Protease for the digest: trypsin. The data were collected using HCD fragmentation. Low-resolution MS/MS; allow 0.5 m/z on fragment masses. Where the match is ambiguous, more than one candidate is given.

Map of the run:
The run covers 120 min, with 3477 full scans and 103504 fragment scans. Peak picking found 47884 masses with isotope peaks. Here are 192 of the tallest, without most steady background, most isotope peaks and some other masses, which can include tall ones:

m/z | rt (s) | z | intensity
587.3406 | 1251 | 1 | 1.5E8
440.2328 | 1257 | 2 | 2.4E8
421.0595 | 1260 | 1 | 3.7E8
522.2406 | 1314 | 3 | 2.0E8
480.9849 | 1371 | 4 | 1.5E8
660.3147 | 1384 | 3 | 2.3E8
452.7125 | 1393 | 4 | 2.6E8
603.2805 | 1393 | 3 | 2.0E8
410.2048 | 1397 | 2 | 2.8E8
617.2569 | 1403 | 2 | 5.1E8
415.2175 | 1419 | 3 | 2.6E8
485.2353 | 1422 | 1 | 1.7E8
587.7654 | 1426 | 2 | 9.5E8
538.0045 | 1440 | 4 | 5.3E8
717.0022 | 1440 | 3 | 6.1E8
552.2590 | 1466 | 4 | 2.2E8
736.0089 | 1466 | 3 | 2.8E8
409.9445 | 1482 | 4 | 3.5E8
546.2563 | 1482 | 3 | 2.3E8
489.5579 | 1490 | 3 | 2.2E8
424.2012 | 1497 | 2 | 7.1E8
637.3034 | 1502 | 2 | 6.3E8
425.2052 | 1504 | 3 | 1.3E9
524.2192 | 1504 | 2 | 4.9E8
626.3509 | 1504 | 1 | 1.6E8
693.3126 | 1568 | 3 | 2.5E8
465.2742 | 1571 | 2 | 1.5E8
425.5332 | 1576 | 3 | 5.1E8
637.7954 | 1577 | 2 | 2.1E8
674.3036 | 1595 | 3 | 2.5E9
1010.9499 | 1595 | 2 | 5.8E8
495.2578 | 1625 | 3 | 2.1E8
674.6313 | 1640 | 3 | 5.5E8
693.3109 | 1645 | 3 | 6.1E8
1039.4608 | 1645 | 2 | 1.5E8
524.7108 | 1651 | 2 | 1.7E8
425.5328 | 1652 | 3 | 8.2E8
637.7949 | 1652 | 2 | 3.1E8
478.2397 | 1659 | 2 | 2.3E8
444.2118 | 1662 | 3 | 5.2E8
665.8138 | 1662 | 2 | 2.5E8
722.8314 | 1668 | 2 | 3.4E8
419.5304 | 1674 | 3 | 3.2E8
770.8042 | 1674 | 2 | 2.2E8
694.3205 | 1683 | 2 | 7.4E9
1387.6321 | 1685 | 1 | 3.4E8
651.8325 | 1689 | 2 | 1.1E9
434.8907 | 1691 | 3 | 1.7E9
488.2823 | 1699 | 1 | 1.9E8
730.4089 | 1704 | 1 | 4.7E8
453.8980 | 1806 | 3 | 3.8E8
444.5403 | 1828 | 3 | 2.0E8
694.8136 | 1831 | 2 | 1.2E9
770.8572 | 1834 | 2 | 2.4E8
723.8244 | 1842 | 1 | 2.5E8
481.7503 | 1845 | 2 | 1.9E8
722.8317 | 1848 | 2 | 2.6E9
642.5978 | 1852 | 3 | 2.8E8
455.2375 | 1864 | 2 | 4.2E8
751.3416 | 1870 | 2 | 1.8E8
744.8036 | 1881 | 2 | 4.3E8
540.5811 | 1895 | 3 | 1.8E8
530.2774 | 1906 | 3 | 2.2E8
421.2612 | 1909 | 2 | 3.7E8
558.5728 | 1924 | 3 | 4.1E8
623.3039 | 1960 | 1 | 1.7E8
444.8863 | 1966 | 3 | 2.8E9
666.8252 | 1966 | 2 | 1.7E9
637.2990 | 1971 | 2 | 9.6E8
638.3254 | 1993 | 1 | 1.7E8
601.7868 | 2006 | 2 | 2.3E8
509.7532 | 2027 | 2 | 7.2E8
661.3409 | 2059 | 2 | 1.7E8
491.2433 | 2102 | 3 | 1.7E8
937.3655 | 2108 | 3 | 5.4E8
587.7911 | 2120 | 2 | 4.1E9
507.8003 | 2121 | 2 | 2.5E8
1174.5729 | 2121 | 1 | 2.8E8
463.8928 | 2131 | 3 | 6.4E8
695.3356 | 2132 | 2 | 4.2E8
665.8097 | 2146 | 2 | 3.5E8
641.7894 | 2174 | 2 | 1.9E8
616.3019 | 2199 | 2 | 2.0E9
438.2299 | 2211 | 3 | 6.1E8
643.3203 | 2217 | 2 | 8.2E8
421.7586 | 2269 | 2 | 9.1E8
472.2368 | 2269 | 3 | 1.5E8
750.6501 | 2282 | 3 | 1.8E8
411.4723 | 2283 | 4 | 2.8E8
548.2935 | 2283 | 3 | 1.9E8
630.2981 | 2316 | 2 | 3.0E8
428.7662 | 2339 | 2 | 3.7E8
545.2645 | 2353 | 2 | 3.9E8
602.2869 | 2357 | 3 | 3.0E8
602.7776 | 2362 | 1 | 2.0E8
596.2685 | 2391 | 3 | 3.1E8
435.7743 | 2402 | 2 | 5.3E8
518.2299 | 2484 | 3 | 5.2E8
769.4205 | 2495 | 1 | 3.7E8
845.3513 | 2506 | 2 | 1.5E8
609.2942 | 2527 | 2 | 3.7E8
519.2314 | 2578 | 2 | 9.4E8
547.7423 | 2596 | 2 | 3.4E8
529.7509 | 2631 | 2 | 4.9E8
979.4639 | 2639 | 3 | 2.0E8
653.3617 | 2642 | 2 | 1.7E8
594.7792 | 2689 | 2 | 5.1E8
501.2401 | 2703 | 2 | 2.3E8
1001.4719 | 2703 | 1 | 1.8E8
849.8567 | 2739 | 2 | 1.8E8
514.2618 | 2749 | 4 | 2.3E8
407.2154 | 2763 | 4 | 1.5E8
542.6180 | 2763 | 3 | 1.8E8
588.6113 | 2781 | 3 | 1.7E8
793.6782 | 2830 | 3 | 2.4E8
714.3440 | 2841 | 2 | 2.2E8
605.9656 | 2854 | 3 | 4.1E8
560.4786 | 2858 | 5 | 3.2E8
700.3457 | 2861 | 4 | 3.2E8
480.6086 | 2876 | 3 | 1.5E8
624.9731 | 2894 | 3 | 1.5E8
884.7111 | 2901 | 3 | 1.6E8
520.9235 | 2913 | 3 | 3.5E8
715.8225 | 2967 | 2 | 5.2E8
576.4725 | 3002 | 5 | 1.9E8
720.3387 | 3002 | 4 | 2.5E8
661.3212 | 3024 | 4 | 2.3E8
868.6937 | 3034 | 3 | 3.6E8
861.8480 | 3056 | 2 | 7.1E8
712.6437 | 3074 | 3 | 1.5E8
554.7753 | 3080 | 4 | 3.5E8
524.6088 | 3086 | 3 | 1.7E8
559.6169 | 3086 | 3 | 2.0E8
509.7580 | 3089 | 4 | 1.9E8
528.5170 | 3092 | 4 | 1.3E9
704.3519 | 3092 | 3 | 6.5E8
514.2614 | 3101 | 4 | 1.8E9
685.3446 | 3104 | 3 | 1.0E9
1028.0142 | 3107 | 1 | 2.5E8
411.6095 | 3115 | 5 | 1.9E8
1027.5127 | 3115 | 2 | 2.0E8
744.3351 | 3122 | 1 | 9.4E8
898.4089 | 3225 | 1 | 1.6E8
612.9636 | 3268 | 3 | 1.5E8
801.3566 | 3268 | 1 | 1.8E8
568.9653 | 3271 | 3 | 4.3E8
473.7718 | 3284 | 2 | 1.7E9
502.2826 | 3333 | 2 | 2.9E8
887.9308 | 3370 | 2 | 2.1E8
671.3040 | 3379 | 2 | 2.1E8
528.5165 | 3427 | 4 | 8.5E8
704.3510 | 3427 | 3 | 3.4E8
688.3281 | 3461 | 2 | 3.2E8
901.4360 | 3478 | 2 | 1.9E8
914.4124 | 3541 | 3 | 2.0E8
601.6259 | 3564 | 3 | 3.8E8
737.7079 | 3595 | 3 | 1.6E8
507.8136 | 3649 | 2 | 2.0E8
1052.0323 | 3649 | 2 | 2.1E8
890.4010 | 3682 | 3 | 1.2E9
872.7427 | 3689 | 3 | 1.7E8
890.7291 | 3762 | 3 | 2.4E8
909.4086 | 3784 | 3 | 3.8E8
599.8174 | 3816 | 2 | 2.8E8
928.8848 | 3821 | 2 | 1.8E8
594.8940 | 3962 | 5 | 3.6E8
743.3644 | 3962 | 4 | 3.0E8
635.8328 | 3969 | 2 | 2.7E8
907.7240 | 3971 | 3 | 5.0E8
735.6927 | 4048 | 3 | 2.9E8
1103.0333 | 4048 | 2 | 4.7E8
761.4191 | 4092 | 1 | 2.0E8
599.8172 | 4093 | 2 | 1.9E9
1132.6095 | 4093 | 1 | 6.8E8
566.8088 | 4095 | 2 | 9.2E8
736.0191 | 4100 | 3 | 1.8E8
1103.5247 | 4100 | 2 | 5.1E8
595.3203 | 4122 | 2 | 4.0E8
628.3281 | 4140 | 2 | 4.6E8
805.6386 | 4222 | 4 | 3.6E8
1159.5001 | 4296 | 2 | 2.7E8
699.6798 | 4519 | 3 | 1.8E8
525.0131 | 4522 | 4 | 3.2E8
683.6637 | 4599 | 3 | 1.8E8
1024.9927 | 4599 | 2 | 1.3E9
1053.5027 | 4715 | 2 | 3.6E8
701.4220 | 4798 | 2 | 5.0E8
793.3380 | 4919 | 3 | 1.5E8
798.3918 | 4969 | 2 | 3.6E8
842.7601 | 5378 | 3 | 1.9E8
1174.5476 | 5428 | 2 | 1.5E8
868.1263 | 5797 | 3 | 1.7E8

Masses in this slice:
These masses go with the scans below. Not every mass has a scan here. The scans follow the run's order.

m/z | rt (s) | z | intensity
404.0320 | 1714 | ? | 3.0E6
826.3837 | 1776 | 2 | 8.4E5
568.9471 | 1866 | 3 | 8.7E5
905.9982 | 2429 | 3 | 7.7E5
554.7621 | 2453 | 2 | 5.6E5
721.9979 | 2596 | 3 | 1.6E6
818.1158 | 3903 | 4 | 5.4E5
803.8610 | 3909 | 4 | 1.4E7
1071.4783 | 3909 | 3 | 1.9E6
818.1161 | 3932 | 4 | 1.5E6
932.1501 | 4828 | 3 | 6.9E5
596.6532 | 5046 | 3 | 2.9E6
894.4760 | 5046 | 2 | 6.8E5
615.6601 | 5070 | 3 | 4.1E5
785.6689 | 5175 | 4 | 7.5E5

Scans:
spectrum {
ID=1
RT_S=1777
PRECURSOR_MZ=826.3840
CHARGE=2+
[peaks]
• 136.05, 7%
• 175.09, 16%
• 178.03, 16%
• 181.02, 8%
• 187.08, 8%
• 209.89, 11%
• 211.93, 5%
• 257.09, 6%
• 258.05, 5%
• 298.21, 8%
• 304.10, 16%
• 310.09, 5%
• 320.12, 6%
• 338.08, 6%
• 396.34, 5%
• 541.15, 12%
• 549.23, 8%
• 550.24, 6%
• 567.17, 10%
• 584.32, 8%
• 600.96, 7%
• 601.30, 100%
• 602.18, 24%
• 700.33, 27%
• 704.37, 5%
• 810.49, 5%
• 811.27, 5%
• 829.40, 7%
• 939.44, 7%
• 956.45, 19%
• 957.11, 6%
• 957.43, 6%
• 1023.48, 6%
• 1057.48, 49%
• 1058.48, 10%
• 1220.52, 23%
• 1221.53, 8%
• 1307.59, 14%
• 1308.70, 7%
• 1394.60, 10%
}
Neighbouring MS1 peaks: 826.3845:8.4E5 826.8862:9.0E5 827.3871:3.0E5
Annotated peaks:
601.30 → y(5)
1057.48 → y(9)
700.33 → y(6)
602.18 → y(5) isotope
1220.52 → y(10)
956.45 → y(8)
304.10 → y(2)
175.09 → y(1)
1307.59 → y(11)
1394.60 → y(12)
1058.48 → y(9) isotope
567.17 → a(6)
584.32 → y(5)-NH3
1221.53 → y(10) isotope
1308.70 → y(11) isotope
136.05 → imm(Y)
939.44 → y(8)-NH3
1023.48 → a(10)
811.27 → y(7)-NH3
810.49 → y(7)-H2O
258.05 → b(3)
Best candidate: AGESSYTQQVPAEER - 99%

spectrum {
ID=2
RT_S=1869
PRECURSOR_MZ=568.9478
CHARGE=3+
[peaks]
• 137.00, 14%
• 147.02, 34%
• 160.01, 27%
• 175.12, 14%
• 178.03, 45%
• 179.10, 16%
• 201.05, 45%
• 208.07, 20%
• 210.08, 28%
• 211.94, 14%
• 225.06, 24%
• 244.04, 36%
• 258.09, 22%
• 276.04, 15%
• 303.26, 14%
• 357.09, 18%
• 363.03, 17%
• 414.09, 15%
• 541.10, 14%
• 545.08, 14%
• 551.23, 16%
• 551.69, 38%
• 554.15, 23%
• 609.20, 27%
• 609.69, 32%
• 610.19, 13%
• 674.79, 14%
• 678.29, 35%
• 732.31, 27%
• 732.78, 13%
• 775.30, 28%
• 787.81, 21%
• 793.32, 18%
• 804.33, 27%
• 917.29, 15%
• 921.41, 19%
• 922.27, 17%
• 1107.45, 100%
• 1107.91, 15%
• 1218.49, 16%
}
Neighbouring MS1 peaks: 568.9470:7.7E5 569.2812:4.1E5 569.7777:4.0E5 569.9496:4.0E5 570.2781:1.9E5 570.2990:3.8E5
Annotated peaks:
1107.45 → y(10)
678.29 → y(6)
147.02 → y(1)
775.30 → y(7)-H2O
609.20 → y(11)-H2O++
732.31 → y(13)++
225.06 → b(2)-NH3
554.15 → y(10)++
258.09 → y(2)-H2O
787.81 → y(14)-NH3++ or y(14)-H2O++
921.41 → y(8)
793.32 → y(7)
357.09 → b(3)
363.03 → y(3)
1218.49 → y(11)-NH3
276.04 → y(2)
674.79 → y(12)++
Best candidate: LQDIQGEKDSLDSEK - 99%

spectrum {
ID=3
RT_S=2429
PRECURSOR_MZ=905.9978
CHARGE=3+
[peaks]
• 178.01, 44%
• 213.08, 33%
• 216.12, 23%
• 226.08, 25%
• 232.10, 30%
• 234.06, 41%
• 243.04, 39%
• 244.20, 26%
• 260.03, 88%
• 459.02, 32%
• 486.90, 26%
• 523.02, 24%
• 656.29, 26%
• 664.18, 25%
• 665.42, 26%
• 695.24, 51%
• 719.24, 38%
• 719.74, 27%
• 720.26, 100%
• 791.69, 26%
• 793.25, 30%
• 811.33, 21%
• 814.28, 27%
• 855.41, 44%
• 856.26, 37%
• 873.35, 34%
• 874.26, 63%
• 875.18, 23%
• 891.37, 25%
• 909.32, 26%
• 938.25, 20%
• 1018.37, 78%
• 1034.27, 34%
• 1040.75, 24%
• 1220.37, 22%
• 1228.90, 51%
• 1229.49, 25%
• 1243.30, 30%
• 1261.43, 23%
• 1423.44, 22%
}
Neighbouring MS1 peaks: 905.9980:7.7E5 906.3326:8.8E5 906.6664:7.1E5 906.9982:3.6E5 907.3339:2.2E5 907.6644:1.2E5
Annotated peaks:
260.03 → b(2)
1018.37 → y(8)
1228.90 → y(19)++
695.24 → y(6)
855.41 → y(7)
234.06 → y(2)
873.35 → y(20)+++
232.10 → a(2)
719.74 → b(11)-H2O++
216.12 → y(2)-H2O
1423.44 → y(11)
1220.37 → y(19)-NH3++ or y(19)-H2O++
Best candidate: VC[+57.0215]PDFC[+57.0215]C[+57.0215]GHC[+57.0215]YNQYC[+57.0215]C[+57.0215]SDVSK - 90%

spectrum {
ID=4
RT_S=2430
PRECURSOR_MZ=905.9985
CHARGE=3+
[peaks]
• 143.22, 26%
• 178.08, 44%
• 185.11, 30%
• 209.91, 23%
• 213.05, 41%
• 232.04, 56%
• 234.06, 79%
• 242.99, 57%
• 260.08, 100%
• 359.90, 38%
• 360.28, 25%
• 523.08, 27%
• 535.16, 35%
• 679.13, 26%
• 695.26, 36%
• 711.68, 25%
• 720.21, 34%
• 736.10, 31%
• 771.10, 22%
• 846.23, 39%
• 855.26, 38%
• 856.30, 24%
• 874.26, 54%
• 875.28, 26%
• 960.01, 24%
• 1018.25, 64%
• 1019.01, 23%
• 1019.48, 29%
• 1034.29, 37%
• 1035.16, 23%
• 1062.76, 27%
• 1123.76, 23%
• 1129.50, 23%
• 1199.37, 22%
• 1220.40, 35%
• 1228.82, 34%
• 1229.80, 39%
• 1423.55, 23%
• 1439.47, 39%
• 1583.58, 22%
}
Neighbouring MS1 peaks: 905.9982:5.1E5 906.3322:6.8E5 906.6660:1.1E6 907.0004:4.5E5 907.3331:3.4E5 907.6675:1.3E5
Same precursor as scan 3 and at about the same time. The peaks in common include that scan's b(2), y(2), y(6), y(7), y(8), y(11) and y(19)++.
Annotated peaks:
260.08 → b(2)
234.06 → y(2)
1018.25 → y(8)
232.04 → a(2)
855.26 → y(7)
695.26 → y(6)
535.16 → y(5)
1228.82 → y(19)++
856.30 → y(7) isotope
1423.55 → y(11)
1583.58 → y(12)
Best candidate: VC[+57.0215]PDFC[+57.0215]C[+57.0215]GHC[+57.0215]YNQYC[+57.0215]C[+57.0215]SDVSK - 90%

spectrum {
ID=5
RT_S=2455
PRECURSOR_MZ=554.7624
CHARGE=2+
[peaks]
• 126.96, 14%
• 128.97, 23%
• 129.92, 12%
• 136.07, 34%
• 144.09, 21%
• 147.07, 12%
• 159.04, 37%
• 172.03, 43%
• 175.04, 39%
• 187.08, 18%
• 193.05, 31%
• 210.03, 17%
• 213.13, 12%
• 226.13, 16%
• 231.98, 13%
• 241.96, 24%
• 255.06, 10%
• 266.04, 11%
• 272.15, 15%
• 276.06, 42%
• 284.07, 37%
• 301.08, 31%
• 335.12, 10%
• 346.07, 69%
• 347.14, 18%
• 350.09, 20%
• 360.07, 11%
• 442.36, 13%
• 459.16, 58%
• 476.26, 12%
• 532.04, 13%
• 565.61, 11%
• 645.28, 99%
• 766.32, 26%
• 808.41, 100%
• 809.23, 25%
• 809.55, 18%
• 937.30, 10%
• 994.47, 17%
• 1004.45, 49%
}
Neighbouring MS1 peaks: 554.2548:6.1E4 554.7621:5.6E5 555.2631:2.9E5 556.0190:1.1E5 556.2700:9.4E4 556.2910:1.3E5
Annotated peaks:
808.41 → y(6)
645.28 → y(5)
346.07 → y(3)
459.16 → y(4)
172.03 → b(2)
175.04 → y(1)
284.07 → b(3)-NH3
159.04 → imm(W)
136.07 → imm(Y)
301.08 → b(3)
809.23 → y(6) isotope
144.09 → a(2)
994.47 → y(8)
272.15 → y(2)-NH3
937.30 → y(7)
Best candidate: NGEYWLGNR - 99%

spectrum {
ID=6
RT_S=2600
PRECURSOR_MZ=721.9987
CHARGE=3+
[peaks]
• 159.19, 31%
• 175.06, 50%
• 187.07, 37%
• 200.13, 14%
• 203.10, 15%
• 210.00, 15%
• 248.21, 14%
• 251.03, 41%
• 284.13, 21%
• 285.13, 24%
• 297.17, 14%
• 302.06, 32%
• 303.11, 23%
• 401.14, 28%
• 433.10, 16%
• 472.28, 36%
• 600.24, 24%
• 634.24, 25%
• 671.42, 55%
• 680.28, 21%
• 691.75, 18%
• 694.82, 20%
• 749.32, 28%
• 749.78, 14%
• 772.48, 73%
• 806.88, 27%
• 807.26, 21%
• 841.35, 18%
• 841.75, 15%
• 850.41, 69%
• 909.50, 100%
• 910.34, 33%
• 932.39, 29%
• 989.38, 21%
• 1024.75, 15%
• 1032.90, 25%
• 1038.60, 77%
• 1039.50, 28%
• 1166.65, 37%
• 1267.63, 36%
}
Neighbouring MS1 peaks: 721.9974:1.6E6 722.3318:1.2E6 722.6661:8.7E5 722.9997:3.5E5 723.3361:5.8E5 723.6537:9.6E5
Annotated peaks:
909.50 → y(8)
1038.60 → y(9)
772.48 → y(7)
850.41 → y(15)++
671.42 → y(6)
175.06 → y(1)
1166.65 → y(10)
187.07 → b(2)
1267.63 → y(11)
472.28 → y(4)
910.34 → y(8) isotope
302.06 → b(3)
159.19 → a(2)
932.39 → y(16)++
1039.50 → y(9) isotope
749.32 → y(13)++
401.14 → y(3)
806.88 → y(14)++
1032.90 → y(18)++
634.24 → y(11)++
600.24 → y(5)
989.38 → y(17)++
284.13 → b(3)-H2O
691.75 → y(12)++
841.35 → y(15)-H2O++
Best candidate: VSDYSDDDTQEHTAQALLR - 99%

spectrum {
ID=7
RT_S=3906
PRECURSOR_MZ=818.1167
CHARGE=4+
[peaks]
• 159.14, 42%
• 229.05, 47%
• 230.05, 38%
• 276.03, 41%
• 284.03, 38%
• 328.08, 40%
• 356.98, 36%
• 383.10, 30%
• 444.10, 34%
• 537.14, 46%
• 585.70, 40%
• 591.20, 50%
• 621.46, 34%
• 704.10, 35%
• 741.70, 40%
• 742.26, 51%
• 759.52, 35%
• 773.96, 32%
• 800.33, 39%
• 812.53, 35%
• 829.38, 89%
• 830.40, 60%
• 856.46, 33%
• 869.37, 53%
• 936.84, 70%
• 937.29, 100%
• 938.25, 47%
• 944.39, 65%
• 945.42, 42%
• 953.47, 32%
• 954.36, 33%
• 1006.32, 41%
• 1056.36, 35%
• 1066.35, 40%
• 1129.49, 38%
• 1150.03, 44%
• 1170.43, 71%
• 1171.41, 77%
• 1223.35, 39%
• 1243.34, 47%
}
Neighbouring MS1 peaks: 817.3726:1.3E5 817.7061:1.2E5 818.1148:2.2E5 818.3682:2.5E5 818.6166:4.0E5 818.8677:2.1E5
Annotated peaks:
936.84 → y(15)++
869.37 → y(7)
229.05 → b(2)
159.14 → imm(W)
1006.32 → y(8)
328.08 → b(3)
954.36 → b(8)
Best candidate: VEVYYDGQWGTVC[+57.0215]DDDFTIHAAH[+57.0215]VVC[+57.0215]R - 25%; VEVYYDGQWGTVC[+57.0215]DDDFTIH[+57.0215]AAHVVC[+57.0215]R - 10%; something unlisted - 65%
The doubt is over which residue is modified.

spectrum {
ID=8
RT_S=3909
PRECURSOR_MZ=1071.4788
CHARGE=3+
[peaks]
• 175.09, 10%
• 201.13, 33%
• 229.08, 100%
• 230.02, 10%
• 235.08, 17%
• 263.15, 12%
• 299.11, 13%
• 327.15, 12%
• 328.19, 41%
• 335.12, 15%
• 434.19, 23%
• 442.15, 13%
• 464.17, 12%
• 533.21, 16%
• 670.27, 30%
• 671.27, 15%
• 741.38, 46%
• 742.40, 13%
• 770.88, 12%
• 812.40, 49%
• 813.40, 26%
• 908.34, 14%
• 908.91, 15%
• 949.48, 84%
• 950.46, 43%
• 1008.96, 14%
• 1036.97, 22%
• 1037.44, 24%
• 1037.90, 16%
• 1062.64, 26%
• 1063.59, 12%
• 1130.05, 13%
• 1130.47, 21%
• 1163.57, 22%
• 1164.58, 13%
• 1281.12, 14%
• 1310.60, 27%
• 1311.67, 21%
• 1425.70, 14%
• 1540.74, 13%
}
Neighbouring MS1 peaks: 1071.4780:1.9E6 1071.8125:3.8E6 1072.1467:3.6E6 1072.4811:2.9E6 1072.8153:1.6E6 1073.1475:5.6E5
Annotated peaks:
229.08 → b(2)
949.48 → y(8)
812.40 → y(7)
741.38 → y(6)
950.46 → y(8) isotope
328.19 → b(3)
201.13 → a(2)
670.27 → y(5)
1310.60 → y(11)
813.40 → y(7) isotope
1062.64 → y(9)
1037.44 → y(18)++
434.19 → y(3)
1163.57 → y(10)
1130.47 → y(19)++
1311.67 → y(11) isotope
533.21 → y(4)
335.12 → y(2)
671.27 → y(5) isotope
908.34 → y(15)++ or y(23)+++
1008.96 → y(17)++
1425.70 → y(12)
742.40 → y(6) isotope
1164.58 → y(10) isotope
1540.74 → y(13)
770.88 → y(13)++
1063.59 → y(9) isotope
175.09 → y(1)
Best candidate: VEVYYDGQWGTVC[+57.0215]DDDFTIHAAHVVC[+57.0215]R - 99%

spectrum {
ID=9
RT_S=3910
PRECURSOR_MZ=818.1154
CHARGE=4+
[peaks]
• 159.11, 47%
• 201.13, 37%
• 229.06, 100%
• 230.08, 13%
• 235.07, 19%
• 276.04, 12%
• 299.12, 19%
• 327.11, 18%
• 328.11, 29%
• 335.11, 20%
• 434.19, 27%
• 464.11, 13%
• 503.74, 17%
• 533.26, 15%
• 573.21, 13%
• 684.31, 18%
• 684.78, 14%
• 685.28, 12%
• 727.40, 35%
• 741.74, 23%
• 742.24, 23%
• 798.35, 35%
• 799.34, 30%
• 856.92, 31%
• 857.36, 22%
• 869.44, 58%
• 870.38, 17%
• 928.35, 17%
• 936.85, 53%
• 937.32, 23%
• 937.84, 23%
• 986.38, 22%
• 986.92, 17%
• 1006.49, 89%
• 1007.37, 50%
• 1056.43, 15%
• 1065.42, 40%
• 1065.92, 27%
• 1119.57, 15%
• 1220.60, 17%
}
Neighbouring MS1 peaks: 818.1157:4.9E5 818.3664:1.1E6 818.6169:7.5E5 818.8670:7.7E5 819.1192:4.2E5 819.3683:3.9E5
Relative to scan 8, this peptide measures about 57.02 Da heavier. Shared peaks include that scan's b(2), b(3), y(2), y(3) and y(4). Moved by the same mass: scan 8's y(5) to 727.40, y(6) to 798.35, y(7) to 869.44, y(8) to 1006.49, y(9) to 1119.57.
Annotated peaks:
229.06 → b(2)
1006.49 → y(8)
869.44 → y(7)
936.85 → y(15)++
1007.37 → y(8) isotope
159.11 → imm(W)
1065.42 → y(18)++
201.13 → a(2)
727.40 → y(5)
798.35 → y(6)
856.92 → y(14)++
328.11 → b(3)
434.19 → y(3)
741.74 → y(12)++
986.38 → y(16)++
335.11 → y(2)
684.31 → y(11)++
928.35 → y(15)-NH3++ or y(15)-H2O++
503.74 → y(8)++
870.38 → y(7) isotope
1220.60 → y(10)
1056.43 → y(18)-H2O++
533.26 → y(4)
1119.57 → y(9)
Best candidate: VEVYYDGQWGTVC[+57.0215]DDDFTIHAAH[+57.0215]VVC[+57.0215]R - 75%; something unlisted - 25%

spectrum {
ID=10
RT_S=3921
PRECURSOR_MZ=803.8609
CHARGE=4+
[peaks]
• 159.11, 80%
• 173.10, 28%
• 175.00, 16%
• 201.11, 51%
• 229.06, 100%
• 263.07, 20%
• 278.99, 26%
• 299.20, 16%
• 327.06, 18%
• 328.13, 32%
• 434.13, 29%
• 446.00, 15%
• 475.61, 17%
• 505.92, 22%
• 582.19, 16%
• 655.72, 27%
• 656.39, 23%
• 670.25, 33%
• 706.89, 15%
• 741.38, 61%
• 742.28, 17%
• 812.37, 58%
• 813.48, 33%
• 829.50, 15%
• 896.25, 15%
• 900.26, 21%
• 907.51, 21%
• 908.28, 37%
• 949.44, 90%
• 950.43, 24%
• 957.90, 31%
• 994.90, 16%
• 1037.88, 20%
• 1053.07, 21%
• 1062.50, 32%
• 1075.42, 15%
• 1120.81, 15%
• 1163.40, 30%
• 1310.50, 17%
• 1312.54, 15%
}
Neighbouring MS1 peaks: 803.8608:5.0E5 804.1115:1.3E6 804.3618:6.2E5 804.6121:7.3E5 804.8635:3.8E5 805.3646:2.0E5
The same neutral mass as scan 8, in a different charge state and at about the same time. Shared peaks include scan 8's y(3), y(5), y(6), y(7), y(8), y(9), y(10) and y(11).
Annotated peaks:
229.06 → b(2)
949.44 → y(8)
159.11 → imm(W)
741.38 → y(6)
812.37 → y(7)
201.11 → a(2)
908.28 → y(15)++ or y(23)+++
670.25 → y(5)
813.48 → y(7) isotope
328.13 → b(3)
1062.50 → y(9)
957.90 → y(16)++
1163.40 → y(10)
434.13 → y(3)
655.72 → y(11)++
950.43 → y(8) isotope
742.28 → y(6) isotope
1310.50 → y(11)
175.00 → y(1)
582.19 → y(10)++
Best candidate: VEVYYDGQWGTVC[+57.0215]DDDFTIHAAHVVC[+57.0215]R - 99%

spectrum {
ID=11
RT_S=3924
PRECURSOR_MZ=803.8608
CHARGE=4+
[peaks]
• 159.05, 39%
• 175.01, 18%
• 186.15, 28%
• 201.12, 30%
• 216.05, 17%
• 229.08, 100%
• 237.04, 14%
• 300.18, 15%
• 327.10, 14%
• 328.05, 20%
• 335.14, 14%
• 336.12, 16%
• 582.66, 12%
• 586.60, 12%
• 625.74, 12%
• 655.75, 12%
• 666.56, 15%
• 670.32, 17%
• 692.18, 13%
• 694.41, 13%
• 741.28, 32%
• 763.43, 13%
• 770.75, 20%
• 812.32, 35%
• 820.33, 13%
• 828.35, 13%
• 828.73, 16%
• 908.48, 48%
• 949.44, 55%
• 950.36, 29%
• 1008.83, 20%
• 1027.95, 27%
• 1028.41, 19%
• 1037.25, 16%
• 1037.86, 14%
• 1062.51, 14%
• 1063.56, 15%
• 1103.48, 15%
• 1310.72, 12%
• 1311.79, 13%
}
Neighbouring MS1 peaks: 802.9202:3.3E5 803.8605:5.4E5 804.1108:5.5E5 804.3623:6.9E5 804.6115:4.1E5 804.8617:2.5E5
Same precursor as scan 10 and at about the same time. Recurring here: that scan's y(1), y(5), y(6), y(7), y(8), y(9), y(11) and y(11)++.
Annotated peaks:
229.08 → b(2)
949.44 → y(8)
908.48 → y(15)++
159.05 → imm(W)
812.32 → y(7)
741.28 → y(6)
201.12 → a(2)
950.36 → y(8) isotope
1027.95 → y(18)-H2O++
1008.83 → y(17)++
328.05 → b(3)
175.01 → y(1)
670.32 → y(5)
1037.25 → y(18)++
336.12 → y(5)++
300.18 → a(3)
1062.51 → y(9)
335.14 → y(2)
828.35 → y(14)++
655.75 → y(11)++
1310.72 → y(11)
Best candidate: VEVYYDGQWGTVC[+57.0215]DDDFTIHAAHVVC[+57.0215]R - 99%

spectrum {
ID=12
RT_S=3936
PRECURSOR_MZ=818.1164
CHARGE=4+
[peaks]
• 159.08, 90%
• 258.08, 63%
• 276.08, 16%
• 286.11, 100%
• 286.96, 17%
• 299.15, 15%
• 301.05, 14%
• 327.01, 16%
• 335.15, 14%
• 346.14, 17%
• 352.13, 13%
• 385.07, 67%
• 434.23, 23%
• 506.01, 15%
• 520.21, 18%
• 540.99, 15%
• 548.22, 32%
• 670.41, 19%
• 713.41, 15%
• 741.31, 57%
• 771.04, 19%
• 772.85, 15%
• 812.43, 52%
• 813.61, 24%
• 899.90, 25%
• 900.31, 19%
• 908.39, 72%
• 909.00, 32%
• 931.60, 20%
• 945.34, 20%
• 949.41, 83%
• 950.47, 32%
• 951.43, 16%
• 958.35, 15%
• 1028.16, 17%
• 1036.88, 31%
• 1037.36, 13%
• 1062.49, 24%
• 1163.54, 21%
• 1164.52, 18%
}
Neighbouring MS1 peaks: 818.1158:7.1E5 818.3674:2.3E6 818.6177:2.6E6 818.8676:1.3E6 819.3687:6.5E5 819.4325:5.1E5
Against scan 8, the neutral mass is about 57.02 Da heavier. The peaks in common include that scan's y(3), y(5), y(6), y(7), y(8), y(9), y(10) and y(13)++. Shifted by that mass: that scan's b(2) to 286.11, b(3) to 385.07.
Annotated peaks:
286.11 → b(2)
159.08 → imm(W)
949.41 → y(8)
908.39 → y(15)++
385.07 → b(3)
258.08 → a(2)
741.31 → y(6)
812.43 → y(7)
950.47 → y(8) isotope
548.22 → b(4)
1036.88 → y(18)++
1062.49 → y(9)
813.61 → y(7) isotope
434.23 → y(3)
1163.54 → y(10)
670.41 → y(5)
771.04 → y(13)++
1164.52 → y(10) isotope
520.21 → a(4)
958.35 → y(16)++
713.41 → y(12)++
335.15 → y(2)
Best candidate: [+57.0215]-VEVYYDGQWGTVC[+57.0215]DDDFTIHAAHVVC[+57.0215]R - 70%; VE[+57.0215]VYYDGQWGTVC[+57.0215]DDDFTIHAAHVVC[+57.0215]R - 5%; something unlisted - 25%
The doubt is over which residue is modified.

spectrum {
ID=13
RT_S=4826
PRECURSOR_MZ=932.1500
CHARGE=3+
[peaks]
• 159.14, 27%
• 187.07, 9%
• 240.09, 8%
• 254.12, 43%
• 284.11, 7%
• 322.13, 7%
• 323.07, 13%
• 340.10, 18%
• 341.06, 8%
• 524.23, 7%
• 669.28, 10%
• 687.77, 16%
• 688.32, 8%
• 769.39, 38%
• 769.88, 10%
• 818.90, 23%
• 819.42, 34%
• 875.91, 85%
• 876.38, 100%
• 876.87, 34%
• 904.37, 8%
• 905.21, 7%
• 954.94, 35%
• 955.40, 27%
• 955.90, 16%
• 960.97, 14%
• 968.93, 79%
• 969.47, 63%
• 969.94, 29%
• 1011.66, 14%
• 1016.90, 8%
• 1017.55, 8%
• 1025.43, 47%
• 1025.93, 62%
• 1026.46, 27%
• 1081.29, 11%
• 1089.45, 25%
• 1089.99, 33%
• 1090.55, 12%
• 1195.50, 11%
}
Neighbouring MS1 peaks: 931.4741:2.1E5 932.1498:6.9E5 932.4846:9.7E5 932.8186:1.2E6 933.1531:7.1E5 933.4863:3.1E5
Annotated peaks: none
Best candidate: not identified

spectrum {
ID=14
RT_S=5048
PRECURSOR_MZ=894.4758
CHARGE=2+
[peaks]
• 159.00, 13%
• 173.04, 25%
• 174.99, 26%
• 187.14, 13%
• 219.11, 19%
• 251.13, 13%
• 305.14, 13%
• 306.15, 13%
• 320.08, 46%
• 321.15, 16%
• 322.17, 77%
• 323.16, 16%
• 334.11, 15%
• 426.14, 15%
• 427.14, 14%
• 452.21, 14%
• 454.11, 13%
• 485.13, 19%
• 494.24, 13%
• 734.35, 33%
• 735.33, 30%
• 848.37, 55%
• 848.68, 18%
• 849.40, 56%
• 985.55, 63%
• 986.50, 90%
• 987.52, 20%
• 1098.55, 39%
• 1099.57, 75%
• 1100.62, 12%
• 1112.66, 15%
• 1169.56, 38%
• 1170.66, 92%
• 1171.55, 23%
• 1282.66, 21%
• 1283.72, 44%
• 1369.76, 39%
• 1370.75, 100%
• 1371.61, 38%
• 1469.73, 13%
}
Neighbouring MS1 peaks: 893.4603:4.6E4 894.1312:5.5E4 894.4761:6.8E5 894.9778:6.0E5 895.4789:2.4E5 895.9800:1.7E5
Annotated peaks:
322.17 → y(2)
985.55 → y(8)
848.37 → y(7)
320.08 → b(3)
1098.55 → y(9)
1369.76 → y(12)
1169.56 → y(10)
734.35 → y(6)
174.99 → y(1)
173.04 → b(2)
1282.66 → y(11)
305.14 → y(2)-NH3
Best candidate: GDFVSLALHNGLLEFR - 99%

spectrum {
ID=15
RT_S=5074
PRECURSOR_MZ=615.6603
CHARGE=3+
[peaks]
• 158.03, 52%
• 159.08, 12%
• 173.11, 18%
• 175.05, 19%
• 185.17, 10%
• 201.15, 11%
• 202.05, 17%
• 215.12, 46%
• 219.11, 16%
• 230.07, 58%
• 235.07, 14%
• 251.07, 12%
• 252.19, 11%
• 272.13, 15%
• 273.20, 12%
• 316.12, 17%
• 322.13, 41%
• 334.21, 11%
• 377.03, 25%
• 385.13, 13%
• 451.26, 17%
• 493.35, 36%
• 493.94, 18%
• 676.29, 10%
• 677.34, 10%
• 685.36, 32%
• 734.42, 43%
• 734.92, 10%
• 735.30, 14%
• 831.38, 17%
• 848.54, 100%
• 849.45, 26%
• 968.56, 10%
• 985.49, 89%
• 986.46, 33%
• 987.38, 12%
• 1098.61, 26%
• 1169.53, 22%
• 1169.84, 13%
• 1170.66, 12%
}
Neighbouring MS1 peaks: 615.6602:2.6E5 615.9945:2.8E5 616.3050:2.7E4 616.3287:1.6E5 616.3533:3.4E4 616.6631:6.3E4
Against scan 14, the neutral mass is about 57.02 Da heavier. Recurring here: scan 14's y(1), y(2), y(6), y(7), y(8), y(9) and y(10). Moved by the same mass: scan 14's b(2) to 230.07, b(3) to 377.03.
Annotated peaks:
848.54 → y(7)
985.49 → y(8)
230.07 → b(2)
158.03 → y(1)-NH3
734.42 → y(6)
322.13 → y(2)
493.35 → y(8)++
986.46 → y(8) isotope
685.36 → y(12)++
1098.61 → y(9)
849.45 → y(7) isotope
377.03 → b(3)
1169.53 → y(10)
175.05 → y(1)
831.38 → y(7)-NH3
202.05 → a(2)
451.26 → y(3)
676.29 → b(6)
734.92 → y(13)++
677.34 → y(5)
Best candidate: [+57.0215]-GDFVSLALHNGLLEFR - 65%; GD[+57.0215]FVSLALHNGLLEFR - 10%; something unlisted - 25%
The doubt is over which residue is modified.

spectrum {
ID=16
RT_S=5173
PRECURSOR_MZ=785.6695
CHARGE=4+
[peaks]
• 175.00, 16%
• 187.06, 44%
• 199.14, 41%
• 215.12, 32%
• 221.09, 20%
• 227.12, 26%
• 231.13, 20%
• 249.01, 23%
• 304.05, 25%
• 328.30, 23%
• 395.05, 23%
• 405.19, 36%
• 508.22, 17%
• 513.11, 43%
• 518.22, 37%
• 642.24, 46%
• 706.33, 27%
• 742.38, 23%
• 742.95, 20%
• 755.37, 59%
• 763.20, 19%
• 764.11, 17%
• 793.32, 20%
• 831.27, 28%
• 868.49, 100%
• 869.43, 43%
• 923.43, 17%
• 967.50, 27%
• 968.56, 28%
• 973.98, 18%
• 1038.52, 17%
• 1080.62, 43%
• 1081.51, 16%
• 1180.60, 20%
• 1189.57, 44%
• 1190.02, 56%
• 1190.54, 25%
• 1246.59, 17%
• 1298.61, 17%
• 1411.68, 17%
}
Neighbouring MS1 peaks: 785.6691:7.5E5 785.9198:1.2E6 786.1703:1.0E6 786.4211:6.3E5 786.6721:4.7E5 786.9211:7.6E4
Annotated peaks:
868.49 → y(7)
755.37 → y(6)
1190.02 → y(20)++
642.24 → y(5)
513.11 → y(4)
869.43 → y(7) isotope
1080.62 → y(9)
518.22 → b(5)-H2O
405.19 → b(4)-H2O
831.27 → y(21)+++ or b(8)-H2O
967.50 → y(8)
304.05 → b(3)-H2O
1180.60 → y(20)-H2O++
231.13 → y(2)-NH3
973.98 → b(17)++ or y(16)++
1038.52 → y(17)++
508.22 → a(5)
923.43 → y(15)++
1246.59 → y(21)++
175.00 → b(2)
1081.51 → y(9) isotope
Best candidate: SSFTILLSNTETHEEKEILVLLEHQTK - 99%

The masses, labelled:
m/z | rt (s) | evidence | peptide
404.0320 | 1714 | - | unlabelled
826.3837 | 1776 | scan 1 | AGESSYTQQVPAEER
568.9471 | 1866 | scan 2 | LQDIQGEKDSLDSEK
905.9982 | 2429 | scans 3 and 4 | VC[+57.0215]PDFC[+57.0215]C[+57.0215]GHC[+57.0215]YNQYC[+57.0215]C[+57.0215]SDVSK
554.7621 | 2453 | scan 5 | NGEYWLGNR
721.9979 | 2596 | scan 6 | VSDYSDDDTQEHTAQALLR
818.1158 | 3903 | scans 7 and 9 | VEVYYDGQWGTVC[+57.0215]DDDFTIHAAH[+57.0215]VVC[+57.0215]R (uncertain)
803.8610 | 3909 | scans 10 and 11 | VEVYYDGQWGTVC[+57.0215]DDDFTIHAAHVVC[+57.0215]R
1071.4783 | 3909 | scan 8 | VEVYYDGQWGTVC[+57.0215]DDDFTIHAAHVVC[+57.0215]R
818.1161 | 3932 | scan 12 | [+57.0215]-VEVYYDGQWGTVC[+57.0215]DDDFTIHAAHVVC[+57.0215]R (uncertain)
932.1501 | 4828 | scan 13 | unlabelled
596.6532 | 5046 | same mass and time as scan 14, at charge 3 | GDFVSLALHNGLLEFR
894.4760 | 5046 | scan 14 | GDFVSLALHNGLLEFR
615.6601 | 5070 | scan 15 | [+57.0215]-GDFVSLALHNGLLEFR (uncertain)
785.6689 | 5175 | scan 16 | SSFTILLSNTETHEEKEILVLLEHQTK